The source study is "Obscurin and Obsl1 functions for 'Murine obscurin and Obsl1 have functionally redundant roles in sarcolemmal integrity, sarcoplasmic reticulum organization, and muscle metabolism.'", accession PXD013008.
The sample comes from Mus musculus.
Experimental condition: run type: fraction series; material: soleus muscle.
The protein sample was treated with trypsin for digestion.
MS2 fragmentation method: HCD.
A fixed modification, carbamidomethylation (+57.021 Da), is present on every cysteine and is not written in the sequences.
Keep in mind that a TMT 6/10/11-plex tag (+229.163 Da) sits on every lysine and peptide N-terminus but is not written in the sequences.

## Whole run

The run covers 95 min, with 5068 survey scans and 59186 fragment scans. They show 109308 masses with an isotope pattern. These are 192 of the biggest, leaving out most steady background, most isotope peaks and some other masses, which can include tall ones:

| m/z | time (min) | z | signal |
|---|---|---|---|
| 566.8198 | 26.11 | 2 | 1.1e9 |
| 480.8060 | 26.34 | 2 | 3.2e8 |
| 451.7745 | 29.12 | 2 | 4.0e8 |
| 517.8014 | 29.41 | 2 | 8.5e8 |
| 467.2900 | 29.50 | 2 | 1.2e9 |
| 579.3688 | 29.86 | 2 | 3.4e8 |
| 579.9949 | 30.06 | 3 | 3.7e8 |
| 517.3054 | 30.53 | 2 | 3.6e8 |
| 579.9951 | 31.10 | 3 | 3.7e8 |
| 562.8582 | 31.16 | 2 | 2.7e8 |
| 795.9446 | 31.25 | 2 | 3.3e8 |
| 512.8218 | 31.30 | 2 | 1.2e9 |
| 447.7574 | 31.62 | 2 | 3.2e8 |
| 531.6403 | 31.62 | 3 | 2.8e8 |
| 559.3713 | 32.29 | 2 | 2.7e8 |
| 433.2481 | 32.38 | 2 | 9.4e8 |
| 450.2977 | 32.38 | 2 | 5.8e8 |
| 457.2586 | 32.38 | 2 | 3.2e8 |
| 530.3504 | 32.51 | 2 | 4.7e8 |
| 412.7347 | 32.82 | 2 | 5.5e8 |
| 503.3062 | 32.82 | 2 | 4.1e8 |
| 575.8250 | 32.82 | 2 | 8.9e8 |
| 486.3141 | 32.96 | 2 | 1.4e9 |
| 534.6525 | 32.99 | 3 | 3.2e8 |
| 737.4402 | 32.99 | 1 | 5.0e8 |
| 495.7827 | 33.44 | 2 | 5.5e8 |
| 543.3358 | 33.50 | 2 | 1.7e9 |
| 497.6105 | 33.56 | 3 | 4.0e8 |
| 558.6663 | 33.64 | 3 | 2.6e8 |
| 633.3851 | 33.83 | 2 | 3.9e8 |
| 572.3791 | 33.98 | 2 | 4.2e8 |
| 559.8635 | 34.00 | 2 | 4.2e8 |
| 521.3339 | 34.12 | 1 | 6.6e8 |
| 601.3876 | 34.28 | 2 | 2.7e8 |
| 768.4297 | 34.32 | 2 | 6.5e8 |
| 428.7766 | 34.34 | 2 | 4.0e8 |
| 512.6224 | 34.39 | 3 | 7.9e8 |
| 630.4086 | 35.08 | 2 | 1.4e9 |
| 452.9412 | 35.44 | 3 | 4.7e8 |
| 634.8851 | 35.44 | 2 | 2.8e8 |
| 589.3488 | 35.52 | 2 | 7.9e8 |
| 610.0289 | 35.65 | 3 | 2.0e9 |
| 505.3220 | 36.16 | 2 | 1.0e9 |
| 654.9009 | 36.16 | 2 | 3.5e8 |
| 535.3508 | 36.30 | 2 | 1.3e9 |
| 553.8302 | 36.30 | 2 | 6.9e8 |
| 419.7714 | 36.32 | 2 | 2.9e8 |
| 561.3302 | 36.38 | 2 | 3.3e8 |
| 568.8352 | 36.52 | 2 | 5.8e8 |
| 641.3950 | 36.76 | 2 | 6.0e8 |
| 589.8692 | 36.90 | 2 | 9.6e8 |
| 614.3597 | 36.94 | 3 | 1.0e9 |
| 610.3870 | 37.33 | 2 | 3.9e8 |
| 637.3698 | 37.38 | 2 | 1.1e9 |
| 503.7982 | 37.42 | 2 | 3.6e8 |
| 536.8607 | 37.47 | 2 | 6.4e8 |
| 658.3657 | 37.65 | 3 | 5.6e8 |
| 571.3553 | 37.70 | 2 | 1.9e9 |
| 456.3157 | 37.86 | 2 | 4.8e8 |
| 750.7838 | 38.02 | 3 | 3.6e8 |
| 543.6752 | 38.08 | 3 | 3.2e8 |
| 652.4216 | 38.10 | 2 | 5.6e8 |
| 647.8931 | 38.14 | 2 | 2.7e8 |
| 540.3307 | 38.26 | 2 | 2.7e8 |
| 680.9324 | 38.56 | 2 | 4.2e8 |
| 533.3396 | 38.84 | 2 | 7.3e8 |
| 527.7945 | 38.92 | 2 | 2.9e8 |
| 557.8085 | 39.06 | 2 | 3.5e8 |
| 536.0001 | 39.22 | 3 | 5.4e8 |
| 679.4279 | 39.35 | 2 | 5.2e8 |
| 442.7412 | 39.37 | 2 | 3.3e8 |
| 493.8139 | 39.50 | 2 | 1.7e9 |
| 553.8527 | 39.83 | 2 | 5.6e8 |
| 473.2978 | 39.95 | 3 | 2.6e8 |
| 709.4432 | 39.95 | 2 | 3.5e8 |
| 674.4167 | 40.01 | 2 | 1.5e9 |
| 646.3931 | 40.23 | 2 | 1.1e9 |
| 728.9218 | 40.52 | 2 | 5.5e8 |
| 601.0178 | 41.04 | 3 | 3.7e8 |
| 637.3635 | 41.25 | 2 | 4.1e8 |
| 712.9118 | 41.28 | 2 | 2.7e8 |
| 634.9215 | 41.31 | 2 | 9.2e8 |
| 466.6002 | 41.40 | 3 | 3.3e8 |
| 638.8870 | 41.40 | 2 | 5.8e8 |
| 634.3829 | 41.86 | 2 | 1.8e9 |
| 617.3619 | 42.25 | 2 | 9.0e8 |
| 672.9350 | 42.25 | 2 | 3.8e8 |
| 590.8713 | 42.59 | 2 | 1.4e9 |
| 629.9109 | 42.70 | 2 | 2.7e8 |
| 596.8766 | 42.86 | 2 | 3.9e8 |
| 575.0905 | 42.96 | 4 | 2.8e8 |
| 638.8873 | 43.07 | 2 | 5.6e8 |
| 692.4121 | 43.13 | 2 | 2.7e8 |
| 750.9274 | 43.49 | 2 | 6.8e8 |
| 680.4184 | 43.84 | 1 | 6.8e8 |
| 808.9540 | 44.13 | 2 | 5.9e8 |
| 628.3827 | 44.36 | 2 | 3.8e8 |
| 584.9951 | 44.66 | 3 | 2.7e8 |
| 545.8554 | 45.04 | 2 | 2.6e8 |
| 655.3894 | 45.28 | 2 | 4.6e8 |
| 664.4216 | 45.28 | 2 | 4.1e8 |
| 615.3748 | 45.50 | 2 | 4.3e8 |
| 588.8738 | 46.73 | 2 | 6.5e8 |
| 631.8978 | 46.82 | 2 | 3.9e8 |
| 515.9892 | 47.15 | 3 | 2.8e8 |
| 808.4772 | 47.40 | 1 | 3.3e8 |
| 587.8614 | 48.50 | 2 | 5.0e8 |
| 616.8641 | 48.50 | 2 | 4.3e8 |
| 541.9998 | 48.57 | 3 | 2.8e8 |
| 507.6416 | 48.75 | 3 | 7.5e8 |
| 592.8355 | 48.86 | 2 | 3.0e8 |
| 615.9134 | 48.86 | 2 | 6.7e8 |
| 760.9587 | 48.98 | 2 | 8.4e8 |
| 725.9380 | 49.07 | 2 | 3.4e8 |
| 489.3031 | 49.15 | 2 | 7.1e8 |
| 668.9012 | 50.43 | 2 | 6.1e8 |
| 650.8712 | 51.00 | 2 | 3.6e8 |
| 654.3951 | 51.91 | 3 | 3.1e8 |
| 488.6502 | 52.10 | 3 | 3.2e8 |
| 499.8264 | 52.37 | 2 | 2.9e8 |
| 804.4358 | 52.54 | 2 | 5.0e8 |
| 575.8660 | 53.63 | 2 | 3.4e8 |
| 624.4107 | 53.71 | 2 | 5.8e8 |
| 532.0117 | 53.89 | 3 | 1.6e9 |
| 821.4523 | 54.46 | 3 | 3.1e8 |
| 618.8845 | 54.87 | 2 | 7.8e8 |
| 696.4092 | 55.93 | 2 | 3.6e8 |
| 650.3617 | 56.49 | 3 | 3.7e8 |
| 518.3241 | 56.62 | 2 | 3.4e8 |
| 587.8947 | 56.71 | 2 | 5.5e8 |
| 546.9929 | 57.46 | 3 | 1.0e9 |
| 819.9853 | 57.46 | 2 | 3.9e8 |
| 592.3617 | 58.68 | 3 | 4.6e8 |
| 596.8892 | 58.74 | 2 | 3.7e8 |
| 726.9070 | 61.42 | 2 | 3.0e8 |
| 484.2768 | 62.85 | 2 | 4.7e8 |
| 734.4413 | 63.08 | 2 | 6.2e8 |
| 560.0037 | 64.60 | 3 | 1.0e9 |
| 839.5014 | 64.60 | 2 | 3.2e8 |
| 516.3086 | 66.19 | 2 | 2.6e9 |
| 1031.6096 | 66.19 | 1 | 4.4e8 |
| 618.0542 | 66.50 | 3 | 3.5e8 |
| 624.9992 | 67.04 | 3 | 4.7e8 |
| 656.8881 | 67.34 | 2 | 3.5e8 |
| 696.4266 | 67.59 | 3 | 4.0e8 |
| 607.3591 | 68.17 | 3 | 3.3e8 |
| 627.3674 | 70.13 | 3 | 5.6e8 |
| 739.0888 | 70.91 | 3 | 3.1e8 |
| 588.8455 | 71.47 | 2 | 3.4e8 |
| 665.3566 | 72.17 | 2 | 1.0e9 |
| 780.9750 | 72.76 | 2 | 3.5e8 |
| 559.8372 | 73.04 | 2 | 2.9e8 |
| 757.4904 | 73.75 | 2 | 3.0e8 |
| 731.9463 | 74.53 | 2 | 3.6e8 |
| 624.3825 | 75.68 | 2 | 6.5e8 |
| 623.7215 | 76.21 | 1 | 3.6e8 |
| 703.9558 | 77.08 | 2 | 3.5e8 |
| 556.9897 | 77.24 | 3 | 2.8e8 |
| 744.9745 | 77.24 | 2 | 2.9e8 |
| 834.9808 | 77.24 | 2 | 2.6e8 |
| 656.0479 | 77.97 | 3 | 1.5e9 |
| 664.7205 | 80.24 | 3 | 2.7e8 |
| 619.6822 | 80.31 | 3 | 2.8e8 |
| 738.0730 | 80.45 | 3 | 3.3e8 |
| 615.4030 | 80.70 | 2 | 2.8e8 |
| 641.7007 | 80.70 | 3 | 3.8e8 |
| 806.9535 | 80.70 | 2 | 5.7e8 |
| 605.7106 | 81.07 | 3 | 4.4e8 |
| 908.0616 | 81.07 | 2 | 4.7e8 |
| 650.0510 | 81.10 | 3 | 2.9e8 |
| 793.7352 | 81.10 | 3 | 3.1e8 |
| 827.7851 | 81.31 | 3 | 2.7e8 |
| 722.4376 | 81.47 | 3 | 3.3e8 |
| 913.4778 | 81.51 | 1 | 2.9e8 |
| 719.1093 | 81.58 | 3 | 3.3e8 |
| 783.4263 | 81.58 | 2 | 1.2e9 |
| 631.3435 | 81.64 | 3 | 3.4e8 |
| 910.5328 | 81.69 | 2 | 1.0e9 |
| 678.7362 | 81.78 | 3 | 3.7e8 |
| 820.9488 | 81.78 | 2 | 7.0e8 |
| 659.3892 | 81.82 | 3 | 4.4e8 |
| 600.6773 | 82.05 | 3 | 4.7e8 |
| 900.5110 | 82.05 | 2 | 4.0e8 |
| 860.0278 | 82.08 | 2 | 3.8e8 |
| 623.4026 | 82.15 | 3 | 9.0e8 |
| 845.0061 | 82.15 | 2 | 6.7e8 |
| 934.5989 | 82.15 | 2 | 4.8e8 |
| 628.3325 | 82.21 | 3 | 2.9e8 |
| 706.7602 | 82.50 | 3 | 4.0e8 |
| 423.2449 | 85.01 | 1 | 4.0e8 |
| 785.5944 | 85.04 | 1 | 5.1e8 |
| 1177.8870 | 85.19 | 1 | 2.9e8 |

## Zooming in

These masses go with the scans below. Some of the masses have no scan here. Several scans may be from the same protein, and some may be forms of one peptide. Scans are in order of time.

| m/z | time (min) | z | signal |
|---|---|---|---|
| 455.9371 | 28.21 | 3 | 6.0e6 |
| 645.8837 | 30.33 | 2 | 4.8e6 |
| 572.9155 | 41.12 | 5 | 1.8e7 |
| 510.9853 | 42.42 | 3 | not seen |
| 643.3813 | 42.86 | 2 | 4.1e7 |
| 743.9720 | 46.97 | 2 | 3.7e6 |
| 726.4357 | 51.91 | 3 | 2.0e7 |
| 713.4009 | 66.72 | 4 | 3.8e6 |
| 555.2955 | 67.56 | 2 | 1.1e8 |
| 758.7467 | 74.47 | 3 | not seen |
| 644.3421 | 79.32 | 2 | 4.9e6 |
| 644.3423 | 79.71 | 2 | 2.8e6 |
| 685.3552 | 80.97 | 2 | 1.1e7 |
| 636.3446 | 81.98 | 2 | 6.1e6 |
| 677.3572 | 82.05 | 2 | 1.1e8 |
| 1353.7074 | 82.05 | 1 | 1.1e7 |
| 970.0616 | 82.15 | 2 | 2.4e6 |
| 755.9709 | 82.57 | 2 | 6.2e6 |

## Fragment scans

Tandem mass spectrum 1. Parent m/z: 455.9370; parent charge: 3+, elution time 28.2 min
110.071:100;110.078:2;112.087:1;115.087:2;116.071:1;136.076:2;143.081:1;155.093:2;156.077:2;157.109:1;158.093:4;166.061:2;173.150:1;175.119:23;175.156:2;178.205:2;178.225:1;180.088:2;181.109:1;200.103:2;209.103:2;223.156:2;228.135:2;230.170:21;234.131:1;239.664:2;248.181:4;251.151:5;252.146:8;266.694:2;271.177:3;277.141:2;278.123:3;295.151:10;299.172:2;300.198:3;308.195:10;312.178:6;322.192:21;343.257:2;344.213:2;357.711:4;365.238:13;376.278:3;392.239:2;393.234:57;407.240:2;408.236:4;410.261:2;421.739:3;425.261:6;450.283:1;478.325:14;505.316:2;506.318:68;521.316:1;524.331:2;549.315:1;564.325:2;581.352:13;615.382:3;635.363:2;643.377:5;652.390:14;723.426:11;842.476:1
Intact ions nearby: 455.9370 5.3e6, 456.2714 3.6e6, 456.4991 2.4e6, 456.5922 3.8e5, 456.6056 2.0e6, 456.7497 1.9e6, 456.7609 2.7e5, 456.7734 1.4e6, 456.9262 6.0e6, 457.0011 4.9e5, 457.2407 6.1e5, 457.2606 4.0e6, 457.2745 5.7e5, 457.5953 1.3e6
Peak identities: H immonium = 110.071 | R-NH3 immonium = 112.087 | int(AA-CO) = 115.087 | Y immonium = 136.076 | int(AA) = 143.081 | y1-H2O = 157.109 | y1-NH3 = 158.093 | y1 = 175.119 | int(HA-CO) = 181.109 | int(AAG) = 200.103 | int(HA) = 209.103 | int(IH-CO) = 223.156 | int(AGV) = 228.135 | whole tag = 230.170 | int(IH) = 251.151 | y2-NH3 = 295.151 | int(AAGV) = 299.172 | y2 = 312.178 | b3++ = 322.192 | b4++ = 357.711 | a1 = 365.238 | b1 = 393.234 | int(GVIH) = 407.240 | y3-NH3 = 408.236 | b6++ = 421.739 | y3 = 425.261 | a2 = 478.325 | b2 = 506.318 | y4 = 524.331 | y5-NH3 = 564.325 | y5 = 581.352 | a3 = 615.382 | y6-NH3 = 635.363 | b3 = 643.377 | y6 = 652.390 | y7 = 723.426 | b6 = 842.476
First choice: YIHAAGVIHR
Confidence in the match: 0.99

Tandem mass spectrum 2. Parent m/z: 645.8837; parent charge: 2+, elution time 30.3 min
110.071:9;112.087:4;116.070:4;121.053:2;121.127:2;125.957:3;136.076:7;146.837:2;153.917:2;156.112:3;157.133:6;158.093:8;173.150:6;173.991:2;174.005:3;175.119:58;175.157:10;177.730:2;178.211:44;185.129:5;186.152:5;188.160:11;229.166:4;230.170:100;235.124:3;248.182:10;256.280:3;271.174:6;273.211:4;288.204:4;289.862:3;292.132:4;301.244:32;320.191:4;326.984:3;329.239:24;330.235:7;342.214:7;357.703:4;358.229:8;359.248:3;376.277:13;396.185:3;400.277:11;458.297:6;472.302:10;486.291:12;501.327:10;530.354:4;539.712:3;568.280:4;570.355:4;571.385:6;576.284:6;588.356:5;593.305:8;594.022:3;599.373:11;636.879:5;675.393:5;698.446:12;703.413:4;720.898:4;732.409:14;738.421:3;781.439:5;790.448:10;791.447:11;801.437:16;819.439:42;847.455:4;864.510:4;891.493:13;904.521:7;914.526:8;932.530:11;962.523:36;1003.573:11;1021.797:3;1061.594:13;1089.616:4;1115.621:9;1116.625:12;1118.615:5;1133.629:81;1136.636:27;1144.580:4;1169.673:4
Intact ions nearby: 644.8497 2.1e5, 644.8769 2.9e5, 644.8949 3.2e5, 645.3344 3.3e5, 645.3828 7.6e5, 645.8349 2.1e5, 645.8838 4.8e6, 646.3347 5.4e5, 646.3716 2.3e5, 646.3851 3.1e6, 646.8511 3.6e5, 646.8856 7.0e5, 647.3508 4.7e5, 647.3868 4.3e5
Peak identities: R-NH3 immonium = 112.087 | y1-NH3 = 158.093 | y1 = 175.119 | whole tag = 230.170 | y2-NH3 = 271.174 | y2 = 288.204 | a1 = 301.244 | b1 = 329.239 | y3-NH3 = 342.214 | b2 = 400.277 | b3 = 501.327 | b4-H2O = 570.355 | b4 = 588.356 | p-H2O++ = 636.879 | b5 = 675.393 | y7 = 703.413 | b6 = 732.409 | y8 = 790.448 | a7 = 791.447 | b7-H2O = 801.437 | b7 = 819.439 | y9 = 891.493 | b8-H2O = 914.526 | b8 = 932.530 | y10 = 962.523 | b9 = 1003.573
First choice: VATSSGSIAIR
Confidence in the match: 0.99

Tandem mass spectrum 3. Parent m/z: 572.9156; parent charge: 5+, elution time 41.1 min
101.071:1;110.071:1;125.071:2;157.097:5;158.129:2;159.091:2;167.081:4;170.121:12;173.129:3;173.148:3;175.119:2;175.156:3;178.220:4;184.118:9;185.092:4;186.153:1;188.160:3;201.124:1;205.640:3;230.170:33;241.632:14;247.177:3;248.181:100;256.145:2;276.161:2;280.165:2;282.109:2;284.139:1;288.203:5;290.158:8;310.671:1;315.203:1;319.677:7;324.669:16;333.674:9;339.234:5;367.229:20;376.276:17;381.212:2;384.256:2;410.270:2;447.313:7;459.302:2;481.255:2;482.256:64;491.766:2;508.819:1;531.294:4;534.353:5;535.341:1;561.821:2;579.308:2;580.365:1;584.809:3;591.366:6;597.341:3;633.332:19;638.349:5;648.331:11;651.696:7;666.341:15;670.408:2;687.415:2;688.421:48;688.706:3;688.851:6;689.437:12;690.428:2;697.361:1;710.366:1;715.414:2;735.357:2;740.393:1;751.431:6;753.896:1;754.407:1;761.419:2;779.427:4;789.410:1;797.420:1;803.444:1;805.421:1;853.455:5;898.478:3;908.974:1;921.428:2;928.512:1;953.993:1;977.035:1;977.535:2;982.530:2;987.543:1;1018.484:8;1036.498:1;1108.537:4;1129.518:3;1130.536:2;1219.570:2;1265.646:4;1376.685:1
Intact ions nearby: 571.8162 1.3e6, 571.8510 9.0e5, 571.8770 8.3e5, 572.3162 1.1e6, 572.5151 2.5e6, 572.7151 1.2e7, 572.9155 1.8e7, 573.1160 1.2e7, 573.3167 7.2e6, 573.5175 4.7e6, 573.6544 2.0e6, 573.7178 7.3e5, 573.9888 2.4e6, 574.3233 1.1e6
Peak identities: none
First choice: no peptide assigned

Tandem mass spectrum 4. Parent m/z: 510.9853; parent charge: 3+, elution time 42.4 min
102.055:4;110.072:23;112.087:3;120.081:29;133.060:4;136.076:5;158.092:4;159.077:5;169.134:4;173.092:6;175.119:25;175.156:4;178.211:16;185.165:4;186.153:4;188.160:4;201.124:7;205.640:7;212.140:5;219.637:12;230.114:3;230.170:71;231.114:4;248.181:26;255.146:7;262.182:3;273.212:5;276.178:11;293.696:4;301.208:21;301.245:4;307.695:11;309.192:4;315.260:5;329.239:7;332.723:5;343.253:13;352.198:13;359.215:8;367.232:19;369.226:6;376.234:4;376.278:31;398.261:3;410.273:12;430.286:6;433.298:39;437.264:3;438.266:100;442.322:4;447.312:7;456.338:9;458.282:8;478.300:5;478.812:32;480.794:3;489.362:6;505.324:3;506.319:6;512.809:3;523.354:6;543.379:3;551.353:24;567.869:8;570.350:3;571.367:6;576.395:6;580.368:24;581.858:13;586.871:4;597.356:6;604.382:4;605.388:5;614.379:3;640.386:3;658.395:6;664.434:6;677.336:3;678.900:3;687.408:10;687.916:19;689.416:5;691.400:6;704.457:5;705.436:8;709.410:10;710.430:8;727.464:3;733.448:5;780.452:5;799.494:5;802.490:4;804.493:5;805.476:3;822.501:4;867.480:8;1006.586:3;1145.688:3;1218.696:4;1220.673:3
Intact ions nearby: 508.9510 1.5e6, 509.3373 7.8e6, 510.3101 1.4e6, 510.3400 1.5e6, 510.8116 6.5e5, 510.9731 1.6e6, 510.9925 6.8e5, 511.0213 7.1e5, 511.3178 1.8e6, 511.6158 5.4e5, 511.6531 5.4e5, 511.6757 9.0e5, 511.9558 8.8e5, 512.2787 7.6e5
Peak identities: E immonium = 102.055 | R-NH3 immonium = 112.087 | F immonium = 120.081 | y1-NH3 = 158.092 | y1 = 175.119 | whole tag = 230.170 | y2-NH3 = 255.146 | y3-NH3 = 352.198 | b1 = 359.215 | y3 = 369.226 | a2 = 430.286 | b2 = 458.282 | y6++ = 480.794 | a3 = 543.379 | b3 = 571.367 | b6++ = 581.858 | y8++ = 586.871 | b4-H2O = 640.386 | b4 = 658.395 | b5 = 805.476 | b6-NH3 = 1145.688
First choice: EVLSFKPPR
Confidence in the match: 0.99
Probable second peptide in the scan: AHILSAEFGK, 3+, precursor 510.97. Ions: y1 = 376.278 | y2 = 433.298 | b2 = 438.266 | b3 = 551.353 | y3 = 580.368 | b4 = 664.434 | y4 = 709.410 | y5 = 780.452 | b6 = 822.501 | y6 = 867.480

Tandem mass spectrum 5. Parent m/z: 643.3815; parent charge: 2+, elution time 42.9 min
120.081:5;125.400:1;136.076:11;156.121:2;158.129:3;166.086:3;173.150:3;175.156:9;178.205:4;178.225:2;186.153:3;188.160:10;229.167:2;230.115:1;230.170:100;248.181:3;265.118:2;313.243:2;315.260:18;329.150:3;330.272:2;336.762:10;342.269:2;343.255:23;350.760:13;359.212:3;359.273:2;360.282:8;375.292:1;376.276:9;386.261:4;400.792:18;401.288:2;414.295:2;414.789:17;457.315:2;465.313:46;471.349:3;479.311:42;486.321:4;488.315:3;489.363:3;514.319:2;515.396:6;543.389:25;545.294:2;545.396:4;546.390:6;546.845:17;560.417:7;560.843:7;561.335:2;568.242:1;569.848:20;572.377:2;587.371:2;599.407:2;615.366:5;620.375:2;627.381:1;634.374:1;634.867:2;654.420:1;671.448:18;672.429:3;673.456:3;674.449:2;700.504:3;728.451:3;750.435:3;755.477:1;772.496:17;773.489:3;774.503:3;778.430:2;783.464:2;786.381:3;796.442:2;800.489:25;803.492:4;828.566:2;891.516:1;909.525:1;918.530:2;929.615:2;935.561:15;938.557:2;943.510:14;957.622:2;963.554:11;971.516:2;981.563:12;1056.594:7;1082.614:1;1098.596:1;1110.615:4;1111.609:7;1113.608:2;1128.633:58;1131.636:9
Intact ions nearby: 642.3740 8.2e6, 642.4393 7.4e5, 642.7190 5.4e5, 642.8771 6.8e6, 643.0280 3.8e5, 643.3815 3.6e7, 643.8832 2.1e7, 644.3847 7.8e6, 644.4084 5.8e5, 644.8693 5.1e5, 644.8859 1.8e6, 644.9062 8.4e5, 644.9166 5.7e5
Peak identities: whole tag = 230.170 | a1 = 315.260 | b1 = 343.255 | y1 = 376.276 | y4 = 627.381 | p-H2O++ = 634.374 | p-NH3++ = 634.867 | b4-H2O = 778.430 | b4 = 796.442 | y6 = 943.510
First choice: LCRHGGK
Confidence in the match: 0.70
Also possible: another sequence or form, 0.30

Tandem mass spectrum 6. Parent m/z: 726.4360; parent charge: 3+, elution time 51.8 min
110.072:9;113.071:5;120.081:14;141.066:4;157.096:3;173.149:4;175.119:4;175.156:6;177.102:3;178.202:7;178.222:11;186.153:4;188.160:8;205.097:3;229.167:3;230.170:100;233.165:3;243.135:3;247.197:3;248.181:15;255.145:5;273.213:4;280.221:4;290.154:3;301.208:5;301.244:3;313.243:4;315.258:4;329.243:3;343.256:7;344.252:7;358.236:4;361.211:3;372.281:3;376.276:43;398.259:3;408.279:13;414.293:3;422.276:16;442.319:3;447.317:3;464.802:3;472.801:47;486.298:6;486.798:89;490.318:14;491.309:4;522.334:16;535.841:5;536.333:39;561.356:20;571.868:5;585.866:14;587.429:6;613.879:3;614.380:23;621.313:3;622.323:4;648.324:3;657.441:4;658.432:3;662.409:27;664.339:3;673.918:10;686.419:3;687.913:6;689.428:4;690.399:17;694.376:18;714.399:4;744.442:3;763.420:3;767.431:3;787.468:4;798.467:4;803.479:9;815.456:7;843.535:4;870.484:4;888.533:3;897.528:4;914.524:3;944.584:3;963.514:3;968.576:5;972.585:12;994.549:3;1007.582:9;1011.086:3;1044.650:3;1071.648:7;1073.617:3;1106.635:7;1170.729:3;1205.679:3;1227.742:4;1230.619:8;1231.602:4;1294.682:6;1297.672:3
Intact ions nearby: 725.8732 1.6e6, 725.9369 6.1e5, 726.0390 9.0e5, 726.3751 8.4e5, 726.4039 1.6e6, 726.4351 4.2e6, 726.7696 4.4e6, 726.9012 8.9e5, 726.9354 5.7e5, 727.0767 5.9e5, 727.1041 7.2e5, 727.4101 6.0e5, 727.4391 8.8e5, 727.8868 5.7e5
Peak identities: F immonium = 120.081 | int(VG) = 157.096 | int(GF-CO) = 177.102 | int(GF) = 205.097 | whole tag = 230.170 | int(LE) = 243.135 | y1 = 376.276 | b3++ = 422.276 | b4++ = 486.798 | y2 = 490.318 | b5++ = 536.333 | y3 = 561.356 | b6++ = 585.866 | b1 = 587.429 | b7++ = 614.380 | b8++ = 687.913 | y4 = 690.399 | b9++ = 744.442 | y5 = 803.479 | b3 = 843.535 | b4 = 972.585 | y7 = 1007.582 | b5 = 1071.648 | y8 = 1106.635 | b6 = 1170.729 | b7 = 1227.742
First choice: KQQEVVGFLEANK
Confidence in the match: 0.99

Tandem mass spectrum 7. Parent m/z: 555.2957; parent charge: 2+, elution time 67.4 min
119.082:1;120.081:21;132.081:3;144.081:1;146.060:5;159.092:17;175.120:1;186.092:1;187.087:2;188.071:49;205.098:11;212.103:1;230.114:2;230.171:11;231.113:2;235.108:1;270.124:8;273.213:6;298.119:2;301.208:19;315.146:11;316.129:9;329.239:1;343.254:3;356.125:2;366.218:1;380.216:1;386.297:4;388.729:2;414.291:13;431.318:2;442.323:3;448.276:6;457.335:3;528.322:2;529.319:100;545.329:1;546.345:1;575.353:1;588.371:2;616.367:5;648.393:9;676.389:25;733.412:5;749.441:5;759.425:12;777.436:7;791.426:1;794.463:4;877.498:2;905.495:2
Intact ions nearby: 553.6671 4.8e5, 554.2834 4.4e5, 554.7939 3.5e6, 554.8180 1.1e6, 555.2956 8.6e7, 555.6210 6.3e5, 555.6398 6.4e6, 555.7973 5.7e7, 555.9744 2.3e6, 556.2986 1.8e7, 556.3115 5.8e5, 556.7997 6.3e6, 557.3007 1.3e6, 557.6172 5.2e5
Peak identities: F immonium = 120.081 | W immonium = 159.092 | y1-H2O = 187.087 | y1 = 205.098 | int(TQ-H2O) = 212.103 | int(TQ) = 230.114 | whole tag = 230.171 | a1 = 273.213 | b1 = 301.208 | y2-H2O = 315.146 | y2-NH3 = 316.129 | a2 = 386.297 | b2 = 414.291 | b3 = 529.319 | a4 = 648.393 | b4 = 676.389 | a5 = 749.441 | b5-H2O = 759.425 | b5 = 777.436 | a6 = 877.498 | b6 = 905.495
First choice: ALDFTQW
Confidence in the match: 0.99

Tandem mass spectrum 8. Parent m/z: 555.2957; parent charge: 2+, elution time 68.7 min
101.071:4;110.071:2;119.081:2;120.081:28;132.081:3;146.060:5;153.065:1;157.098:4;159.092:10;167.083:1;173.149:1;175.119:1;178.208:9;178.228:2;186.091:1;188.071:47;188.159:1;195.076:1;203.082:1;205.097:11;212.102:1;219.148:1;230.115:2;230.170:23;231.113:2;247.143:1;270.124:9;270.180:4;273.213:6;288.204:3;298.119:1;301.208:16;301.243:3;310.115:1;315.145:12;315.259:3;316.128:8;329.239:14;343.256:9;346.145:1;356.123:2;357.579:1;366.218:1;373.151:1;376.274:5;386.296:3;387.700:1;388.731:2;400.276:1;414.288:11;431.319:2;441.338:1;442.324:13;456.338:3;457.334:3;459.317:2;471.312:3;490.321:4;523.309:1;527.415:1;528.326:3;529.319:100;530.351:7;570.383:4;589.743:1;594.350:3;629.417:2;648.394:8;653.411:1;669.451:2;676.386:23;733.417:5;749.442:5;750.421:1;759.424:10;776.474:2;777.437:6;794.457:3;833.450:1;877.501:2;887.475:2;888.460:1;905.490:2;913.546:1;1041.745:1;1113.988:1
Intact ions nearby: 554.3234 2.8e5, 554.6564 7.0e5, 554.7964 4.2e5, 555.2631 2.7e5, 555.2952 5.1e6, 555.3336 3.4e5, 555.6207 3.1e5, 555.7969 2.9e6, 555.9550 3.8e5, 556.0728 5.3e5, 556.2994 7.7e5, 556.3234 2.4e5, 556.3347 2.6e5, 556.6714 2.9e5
Same precursor as scan 7. The peaks in common include that scan's b1, b2, b3, b4, b5, b6 and y1.
Peak identities: Q immonium = 101.071 | F immonium = 120.081 | W immonium = 159.092 | y1 = 205.097 | int(TQ-H2O) = 212.102 | int(TQ) = 230.115 | whole tag = 230.170 | a1 = 273.213 | b1 = 301.208 | y2-H2O = 315.145 | y2-NH3 = 316.128 | a2 = 386.296 | b2 = 414.288 | b3 = 529.319 | a4 = 648.394 | b4 = 676.386 | a5 = 749.442 | b5-H2O = 759.424 | b5 = 777.437 | a6 = 877.501 | b6-H2O = 887.475 | b6-NH3 = 888.460 | b6 = 905.490
First choice: ALDFTQW
Confidence in the match: 0.98

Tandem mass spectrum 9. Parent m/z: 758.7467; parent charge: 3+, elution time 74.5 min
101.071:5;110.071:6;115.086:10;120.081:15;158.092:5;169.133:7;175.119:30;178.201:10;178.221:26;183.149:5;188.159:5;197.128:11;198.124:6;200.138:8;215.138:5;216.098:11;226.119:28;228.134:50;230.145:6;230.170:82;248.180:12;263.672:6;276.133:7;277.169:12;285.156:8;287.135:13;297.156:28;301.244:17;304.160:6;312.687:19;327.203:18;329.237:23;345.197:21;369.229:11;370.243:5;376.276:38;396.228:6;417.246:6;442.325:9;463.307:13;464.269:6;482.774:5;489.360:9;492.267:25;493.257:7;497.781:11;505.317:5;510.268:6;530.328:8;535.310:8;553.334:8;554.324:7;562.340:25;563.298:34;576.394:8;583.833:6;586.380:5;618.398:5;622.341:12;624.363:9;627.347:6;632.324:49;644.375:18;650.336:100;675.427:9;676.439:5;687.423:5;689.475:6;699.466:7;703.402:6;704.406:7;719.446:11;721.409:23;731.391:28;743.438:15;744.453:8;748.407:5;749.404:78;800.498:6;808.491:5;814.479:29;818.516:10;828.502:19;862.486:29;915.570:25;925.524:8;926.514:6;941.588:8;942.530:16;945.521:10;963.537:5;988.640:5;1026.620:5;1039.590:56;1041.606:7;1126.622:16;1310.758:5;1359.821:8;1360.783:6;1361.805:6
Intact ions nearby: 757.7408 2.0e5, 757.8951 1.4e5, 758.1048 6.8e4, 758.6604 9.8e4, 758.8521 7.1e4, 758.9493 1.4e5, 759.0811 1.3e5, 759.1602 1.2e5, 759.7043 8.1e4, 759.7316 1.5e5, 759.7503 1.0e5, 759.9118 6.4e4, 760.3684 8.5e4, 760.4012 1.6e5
Peak identities: Q immonium = 101.071 | F immonium = 120.081 | y1-NH3 = 158.092 | y1 = 175.119 | int(LT-H2O) = 197.128 | int(PQ-CO) = 198.124 | int(NL-CO) = 200.138 | int(LT) = 215.138 | int(TN) = 216.098 | int(PQ) = 226.119 | int(NL) = 228.134 | whole tag = 230.170 | int(AVN) = 285.156 | y2-NH3 = 287.135 | int(PQA) = 297.156 | y2 = 304.160 | int(VNL) = 327.203 | b1 = 345.197 | y3 = 417.246 | a2 = 464.269 | b2 = 492.267 | int(PQAVN) = 510.268 | y4 = 530.328 | a3 = 535.310 | b3 = 563.298 | a4 = 622.341 | y5-NH3 = 627.347 | b4-H2O = 632.324 | y5 = 644.375 | b4 = 650.336 | a5 = 721.409 | b5-H2O = 731.391 | y6 = 743.438 | b5 = 749.404 | y7 = 814.479 | b6 = 862.486 | y8 = 942.530 | b7-H2O = 945.521 | b7 = 963.537 | y9 = 1039.590 | y10 = 1126.622
First choice: DFASVLTNASPQAVNLLER
Confidence in the match: 0.99

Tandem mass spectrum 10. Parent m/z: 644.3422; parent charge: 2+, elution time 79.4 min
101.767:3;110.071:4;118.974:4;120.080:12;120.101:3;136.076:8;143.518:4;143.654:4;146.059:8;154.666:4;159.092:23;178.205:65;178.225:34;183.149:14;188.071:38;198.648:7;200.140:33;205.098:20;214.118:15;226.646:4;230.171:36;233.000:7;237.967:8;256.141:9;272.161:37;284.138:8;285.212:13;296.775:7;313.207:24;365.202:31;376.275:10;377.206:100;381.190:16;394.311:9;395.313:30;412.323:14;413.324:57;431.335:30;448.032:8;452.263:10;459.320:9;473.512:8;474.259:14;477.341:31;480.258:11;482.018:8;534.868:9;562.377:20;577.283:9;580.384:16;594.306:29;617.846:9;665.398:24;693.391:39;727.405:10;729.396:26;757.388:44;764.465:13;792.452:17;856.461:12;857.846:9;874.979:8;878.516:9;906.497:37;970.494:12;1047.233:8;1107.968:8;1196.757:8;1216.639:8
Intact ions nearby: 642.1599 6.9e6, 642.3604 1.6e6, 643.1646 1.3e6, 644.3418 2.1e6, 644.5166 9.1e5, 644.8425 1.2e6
Peak identities: W immonium = 159.092 | y1 = 205.098 | whole tag = 230.171 | b1 = 377.206 | b2 = 474.259 | b4-CH4SO = 693.391 | a4 = 729.396 | b4 = 757.388 | b5 = 856.461
First choice: M(+15.99)PPWVNIW
Confidence in the match: 0.99

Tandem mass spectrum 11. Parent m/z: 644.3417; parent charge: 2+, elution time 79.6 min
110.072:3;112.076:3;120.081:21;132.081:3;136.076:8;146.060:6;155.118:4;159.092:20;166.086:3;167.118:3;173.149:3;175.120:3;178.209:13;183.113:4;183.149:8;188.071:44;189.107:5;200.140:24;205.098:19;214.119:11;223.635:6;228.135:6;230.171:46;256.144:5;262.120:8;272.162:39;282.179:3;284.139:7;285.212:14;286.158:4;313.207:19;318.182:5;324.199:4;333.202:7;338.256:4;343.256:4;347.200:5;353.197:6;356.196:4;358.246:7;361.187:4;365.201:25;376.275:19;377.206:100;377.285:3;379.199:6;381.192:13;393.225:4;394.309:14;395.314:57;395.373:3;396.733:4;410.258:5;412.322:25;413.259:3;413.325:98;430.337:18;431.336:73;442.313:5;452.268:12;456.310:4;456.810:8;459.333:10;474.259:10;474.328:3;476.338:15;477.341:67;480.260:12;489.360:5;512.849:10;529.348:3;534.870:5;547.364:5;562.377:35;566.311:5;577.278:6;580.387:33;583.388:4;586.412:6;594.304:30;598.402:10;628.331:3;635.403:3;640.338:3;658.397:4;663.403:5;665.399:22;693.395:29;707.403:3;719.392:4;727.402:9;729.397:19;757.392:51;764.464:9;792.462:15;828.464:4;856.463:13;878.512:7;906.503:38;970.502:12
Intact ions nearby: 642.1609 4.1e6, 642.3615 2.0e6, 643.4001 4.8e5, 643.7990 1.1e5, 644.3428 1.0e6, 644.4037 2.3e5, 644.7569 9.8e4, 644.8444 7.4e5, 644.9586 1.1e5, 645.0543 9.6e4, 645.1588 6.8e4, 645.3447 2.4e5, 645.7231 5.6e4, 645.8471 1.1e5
Same precursor as scan 10 and at about the same time. Recurring here: scan 10's b1, b2, b4, b5 and y1.
Peak identities: W immonium = 159.092 | y1 = 205.098 | whole tag = 230.171 | y2 = 318.182 | b1 = 377.206 | b2-CH4SO = 410.258 | b2 = 474.259 | b4-CH4SO = 693.395 | a4 = 729.397 | b4 = 757.392 | b5-CH4SO = 792.462 | a5 = 828.464 | b5 = 856.463 | b6-CH4SO = 906.503 | b6 = 970.502
First choice: M(+15.99)PPWVNIW
Confidence in the match: 0.99

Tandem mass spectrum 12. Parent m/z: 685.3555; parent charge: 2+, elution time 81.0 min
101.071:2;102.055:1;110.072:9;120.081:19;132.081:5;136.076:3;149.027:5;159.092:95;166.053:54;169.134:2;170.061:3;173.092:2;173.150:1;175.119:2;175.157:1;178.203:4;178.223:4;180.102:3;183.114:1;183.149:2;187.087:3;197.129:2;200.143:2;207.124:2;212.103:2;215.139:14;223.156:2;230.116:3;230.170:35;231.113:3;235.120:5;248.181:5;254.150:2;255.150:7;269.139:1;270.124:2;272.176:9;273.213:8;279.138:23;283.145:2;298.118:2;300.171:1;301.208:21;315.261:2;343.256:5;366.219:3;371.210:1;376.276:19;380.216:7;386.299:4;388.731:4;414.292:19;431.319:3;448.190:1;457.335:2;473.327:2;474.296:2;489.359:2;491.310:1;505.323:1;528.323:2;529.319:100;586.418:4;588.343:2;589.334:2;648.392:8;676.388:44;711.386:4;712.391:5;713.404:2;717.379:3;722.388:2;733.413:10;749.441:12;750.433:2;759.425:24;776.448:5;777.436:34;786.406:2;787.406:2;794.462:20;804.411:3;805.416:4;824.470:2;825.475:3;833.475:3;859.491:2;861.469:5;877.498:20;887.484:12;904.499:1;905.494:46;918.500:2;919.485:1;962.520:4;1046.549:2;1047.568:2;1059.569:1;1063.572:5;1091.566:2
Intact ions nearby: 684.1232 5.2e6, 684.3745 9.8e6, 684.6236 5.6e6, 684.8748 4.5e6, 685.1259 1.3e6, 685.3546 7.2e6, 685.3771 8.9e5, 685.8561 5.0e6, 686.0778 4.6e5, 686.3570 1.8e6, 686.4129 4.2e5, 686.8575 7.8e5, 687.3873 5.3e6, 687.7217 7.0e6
Relative to scan 7, the neutral mass is about 260.12 Da heavier. Shared peaks include scan 7's b1, b2, b3, b4, b5 and b6.
Peak identities: Q immonium = 101.071 | y1-CH4SO = 102.055 | F immonium = 120.081 | W immonium = 159.092 | y1 = 166.053 | int(TQ-H2O) = 212.103 | y2-CH4SO = 215.139 | int(TQ) = 230.116 | whole tag = 230.170 | int(WL-CO) = 272.176 | a1 = 273.213 | y2 = 279.138 | int(WL) = 300.171 | b1 = 301.208 | a2 = 386.299 | b2 = 414.292 | b3 = 529.319 | a4 = 648.392 | b4 = 676.388 | a5 = 749.441 | b5-H2O = 759.425 | b5 = 777.436 | a6 = 877.498 | b6-H2O = 887.484 | b6 = 905.494 | a7 = 1063.572 | b7 = 1091.566
First choice: ALDFTQWLM(+15.99)
Confidence in the match: 0.99

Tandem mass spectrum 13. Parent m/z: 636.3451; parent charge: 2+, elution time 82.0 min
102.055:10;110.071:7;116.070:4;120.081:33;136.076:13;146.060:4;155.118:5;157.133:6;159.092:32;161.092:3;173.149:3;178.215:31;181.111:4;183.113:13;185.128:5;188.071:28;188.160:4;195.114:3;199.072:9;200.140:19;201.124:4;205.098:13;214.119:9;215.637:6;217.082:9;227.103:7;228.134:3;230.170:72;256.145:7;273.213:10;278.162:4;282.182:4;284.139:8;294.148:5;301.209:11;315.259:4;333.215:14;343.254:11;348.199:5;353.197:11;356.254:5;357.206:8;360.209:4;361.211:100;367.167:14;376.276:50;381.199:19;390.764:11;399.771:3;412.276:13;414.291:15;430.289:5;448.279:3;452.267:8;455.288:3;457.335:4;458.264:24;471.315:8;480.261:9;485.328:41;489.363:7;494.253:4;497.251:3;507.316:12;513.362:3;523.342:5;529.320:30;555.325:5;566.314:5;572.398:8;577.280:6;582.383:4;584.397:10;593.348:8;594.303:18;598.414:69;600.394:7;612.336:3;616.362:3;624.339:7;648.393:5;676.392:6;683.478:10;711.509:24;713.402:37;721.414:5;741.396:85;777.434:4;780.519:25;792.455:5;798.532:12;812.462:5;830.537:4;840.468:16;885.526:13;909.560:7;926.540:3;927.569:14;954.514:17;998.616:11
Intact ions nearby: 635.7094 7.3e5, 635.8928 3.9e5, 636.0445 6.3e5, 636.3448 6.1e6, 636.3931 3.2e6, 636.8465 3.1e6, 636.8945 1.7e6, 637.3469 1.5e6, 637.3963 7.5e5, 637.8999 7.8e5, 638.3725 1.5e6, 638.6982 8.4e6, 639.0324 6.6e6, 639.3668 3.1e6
Relative to scan 11, the neutral mass is about 15.99 Da lighter. Shared peaks include that scan's y1. Shifted by that mass: that scan's b1 to 361.211, b2 to 458.264, b4 to 741.396, b5 to 840.468, b6 to 954.514.
Peak identities: W immonium = 159.092 | y1 = 205.098 | whole tag = 230.170 | a1 = 333.215 | b1 = 361.211 | b2 = 458.264 | int(PPWV) = 480.261 | int(PWVN) = 497.251 | b3 = 555.325 | int(PPWVN) = 594.303 | a4 = 713.402 | b4 = 741.396 | b5 = 840.468 | b6 = 954.514
First choice: MPPWVNIW
Confidence in the match: 0.99

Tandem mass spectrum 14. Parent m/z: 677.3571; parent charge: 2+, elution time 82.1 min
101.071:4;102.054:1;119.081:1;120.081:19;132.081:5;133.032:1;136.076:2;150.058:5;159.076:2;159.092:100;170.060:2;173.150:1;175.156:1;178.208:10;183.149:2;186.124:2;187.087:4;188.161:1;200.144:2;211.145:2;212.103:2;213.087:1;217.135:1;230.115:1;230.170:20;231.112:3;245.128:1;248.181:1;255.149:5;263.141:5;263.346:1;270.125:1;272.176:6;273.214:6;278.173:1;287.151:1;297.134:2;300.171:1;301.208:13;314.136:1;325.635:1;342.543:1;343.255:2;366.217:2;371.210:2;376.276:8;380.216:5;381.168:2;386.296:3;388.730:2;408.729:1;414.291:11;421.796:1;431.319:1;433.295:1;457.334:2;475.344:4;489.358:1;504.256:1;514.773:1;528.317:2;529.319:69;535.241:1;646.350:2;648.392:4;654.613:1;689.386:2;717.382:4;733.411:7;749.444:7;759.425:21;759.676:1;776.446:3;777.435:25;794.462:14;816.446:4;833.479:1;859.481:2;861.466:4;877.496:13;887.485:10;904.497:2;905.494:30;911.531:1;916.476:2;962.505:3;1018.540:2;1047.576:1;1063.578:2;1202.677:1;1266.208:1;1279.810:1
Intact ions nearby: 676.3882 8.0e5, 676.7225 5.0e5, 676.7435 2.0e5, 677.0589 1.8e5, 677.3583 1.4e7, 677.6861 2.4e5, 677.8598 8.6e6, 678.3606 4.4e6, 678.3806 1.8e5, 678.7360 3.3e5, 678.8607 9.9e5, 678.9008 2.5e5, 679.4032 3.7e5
Against scan 12, the neutral mass is about 16.00 Da lighter. Recurring here: that scan's b1, b2, b3, b5 and b6. Shifted by that mass: that scan's y1 to 150.058, y2 to 263.141.
Peak identities: Q immonium = 101.071 | F immonium = 120.081 | y1 = 150.058 | W immonium = 159.092 | int(TQ-H2O) = 212.103 | int(TQ) = 230.115 | whole tag = 230.170 | y2 = 263.141 | int(WL-CO) = 272.176 | a1 = 273.214 | int(WL) = 300.171 | b1 = 301.208 | a2 = 386.296 | b2 = 414.291 | b3 = 529.319 | a5 = 749.444 | b5-H2O = 759.425 | b5 = 777.435 | a6 = 877.496 | b6-H2O = 887.485 | b6 = 905.494
First choice: ALDFTQWLM
Confidence in the match: 0.99

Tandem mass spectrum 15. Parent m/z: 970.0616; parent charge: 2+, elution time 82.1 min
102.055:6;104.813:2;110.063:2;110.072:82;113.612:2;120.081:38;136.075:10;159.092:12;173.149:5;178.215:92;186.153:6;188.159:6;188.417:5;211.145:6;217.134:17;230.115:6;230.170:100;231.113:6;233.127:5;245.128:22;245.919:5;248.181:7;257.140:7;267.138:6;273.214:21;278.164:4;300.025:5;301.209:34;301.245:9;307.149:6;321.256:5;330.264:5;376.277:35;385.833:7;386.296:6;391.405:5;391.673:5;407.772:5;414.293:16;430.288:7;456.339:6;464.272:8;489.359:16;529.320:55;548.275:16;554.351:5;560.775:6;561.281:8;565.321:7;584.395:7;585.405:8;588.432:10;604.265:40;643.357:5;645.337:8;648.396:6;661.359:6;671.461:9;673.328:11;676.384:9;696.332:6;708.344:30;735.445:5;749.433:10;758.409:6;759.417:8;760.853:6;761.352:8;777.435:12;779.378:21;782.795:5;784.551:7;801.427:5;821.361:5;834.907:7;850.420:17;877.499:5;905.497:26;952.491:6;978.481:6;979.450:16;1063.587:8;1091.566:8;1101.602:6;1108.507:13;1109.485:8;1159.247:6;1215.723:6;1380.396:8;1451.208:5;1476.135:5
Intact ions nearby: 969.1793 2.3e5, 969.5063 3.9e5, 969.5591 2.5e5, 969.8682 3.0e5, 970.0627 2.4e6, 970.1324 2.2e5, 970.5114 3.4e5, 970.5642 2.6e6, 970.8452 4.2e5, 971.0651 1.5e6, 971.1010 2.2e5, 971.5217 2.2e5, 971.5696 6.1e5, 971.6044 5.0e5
Relative to scan 12, the neutral mass is about 569.41 Da heavier. Shared peaks include that scan's b1, b2, b3, b4, b5, b6 and b7.
Peak identities: F immonium = 120.081 | W immonium = 159.092 | whole tag = 230.170 | a1 = 273.214 | b1 = 301.209 | y1 = 376.277 | a2 = 386.296 | b2 = 414.293 | y2 = 489.359 | b3 = 529.320 | y3 = 588.432 | a4 = 648.396 | b4 = 676.384 | b5-H2O = 759.417 | b5 = 777.435 | y5-CH4SO = 784.551 | a6 = 877.499 | b6 = 905.497 | a7 = 1063.587 | b7 = 1091.566
First choice: ALDFTQWLM(+15.99)VLK
Confidence in the match: 0.99

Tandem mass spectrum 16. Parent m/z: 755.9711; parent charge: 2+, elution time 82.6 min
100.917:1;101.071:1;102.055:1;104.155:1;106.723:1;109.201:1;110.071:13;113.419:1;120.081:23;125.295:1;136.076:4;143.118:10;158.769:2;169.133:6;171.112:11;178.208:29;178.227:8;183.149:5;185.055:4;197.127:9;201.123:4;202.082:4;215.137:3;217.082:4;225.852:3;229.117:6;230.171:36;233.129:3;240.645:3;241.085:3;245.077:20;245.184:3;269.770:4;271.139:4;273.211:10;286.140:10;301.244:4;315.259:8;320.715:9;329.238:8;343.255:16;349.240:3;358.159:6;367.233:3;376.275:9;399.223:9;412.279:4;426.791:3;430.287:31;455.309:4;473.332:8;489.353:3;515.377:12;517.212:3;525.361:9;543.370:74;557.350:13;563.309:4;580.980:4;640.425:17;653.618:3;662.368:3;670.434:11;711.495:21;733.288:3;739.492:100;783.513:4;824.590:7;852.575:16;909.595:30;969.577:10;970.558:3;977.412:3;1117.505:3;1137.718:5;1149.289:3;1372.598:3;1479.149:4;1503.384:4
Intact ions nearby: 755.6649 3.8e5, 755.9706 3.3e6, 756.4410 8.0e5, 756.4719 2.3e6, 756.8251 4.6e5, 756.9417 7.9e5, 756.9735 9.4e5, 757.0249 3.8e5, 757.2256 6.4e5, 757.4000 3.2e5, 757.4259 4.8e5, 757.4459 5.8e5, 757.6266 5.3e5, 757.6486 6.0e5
Peak identities: E immonium = 102.055 | int(IG-CO) = 143.118 | int(PV-CO) = 169.133 | int(IG) = 171.112 | int(PV) = 197.127 | int(SL) = 201.123 | int(DE-CO) = 217.082 | int(LD) = 229.117 | whole tag = 230.171 | int(DE) = 245.077 | y2 = 245.184 | int(GLD) = 286.140 | a1 = 315.259 | b1 = 343.255 | int(LDE) = 358.159 | int(PVIG) = 367.233 | int(IGLD) = 399.223 | b2-H2O = 412.279 | b2 = 430.287 | a3 = 515.377 | b3-H2O = 525.361 | b3 = 543.370 | b4 = 640.425 | a5 = 711.495 | b5 = 739.492 | b6 = 852.575 | b7 = 909.595 | b9 = 1137.718
First choice: ISLPVIGLDELL
Confidence in the match: 0.99

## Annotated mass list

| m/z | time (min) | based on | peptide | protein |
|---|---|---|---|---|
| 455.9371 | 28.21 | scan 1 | YIHAAGVIHR | Mapk12 |
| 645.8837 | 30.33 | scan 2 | VATSSGSIAIR | Sh3bgr |
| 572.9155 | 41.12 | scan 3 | unassigned | - |
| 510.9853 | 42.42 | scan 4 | EVLSFKPPR | Mapk12 |
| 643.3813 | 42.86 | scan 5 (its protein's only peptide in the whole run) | LCRHGGK (uncertain) | Cntnap4, if the peptide is right (rests on one peptide) |
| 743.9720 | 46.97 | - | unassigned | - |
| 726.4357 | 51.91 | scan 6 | KQQEVVGFLEANK | Sh3bgr |
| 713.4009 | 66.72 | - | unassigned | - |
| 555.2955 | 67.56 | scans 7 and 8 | ALDFTQW | Atp2a1 |
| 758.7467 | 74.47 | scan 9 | DFASVLTNASPQAVNLLER | Mapk12 |
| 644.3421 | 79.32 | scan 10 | M(+15.99)PPWVNIW | Atp2a1 |
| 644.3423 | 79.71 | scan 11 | M(+15.99)PPWVNIW | Atp2a1 |
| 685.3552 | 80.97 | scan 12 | ALDFTQWLM(+15.99) | Atp2a1 |
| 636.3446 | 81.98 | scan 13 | MPPWVNIW | Atp2a1 |
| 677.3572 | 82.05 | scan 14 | ALDFTQWLM | Atp2a1 |
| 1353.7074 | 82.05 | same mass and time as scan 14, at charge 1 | ALDFTQWLM | Atp2a1 |
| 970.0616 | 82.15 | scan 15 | ALDFTQWLM(+15.99)VLK | Atp2a1 |
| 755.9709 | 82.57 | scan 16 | ISLPVIGLDELL | Atp2a1 |

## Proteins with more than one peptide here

- Scans 1, 4 and 9: 3 peptides of Mitogen-activated protein kinase 12 (Mapk12, O08911). These scans cover residues 143-152, 272-290 and 347-355 of its 367 residues.
- Scans 2 and 6: 2 peptides of SH3 domain-binding glutamic acid-rich protein (Sh3bgr, Q9WUZ7). These scans cover residues 7-17 and 19-31 of its 214 residues.
- Scans 7, 8, 10, 11, 12, 13, 14, 15 and 16: 5 peptides of Sarcoplasmic/endoplasmic reticulum calcium ATPase 1 (Atp2a1, Q8R429). These scans cover residues 925-932 and 961-984 of its 994 residues.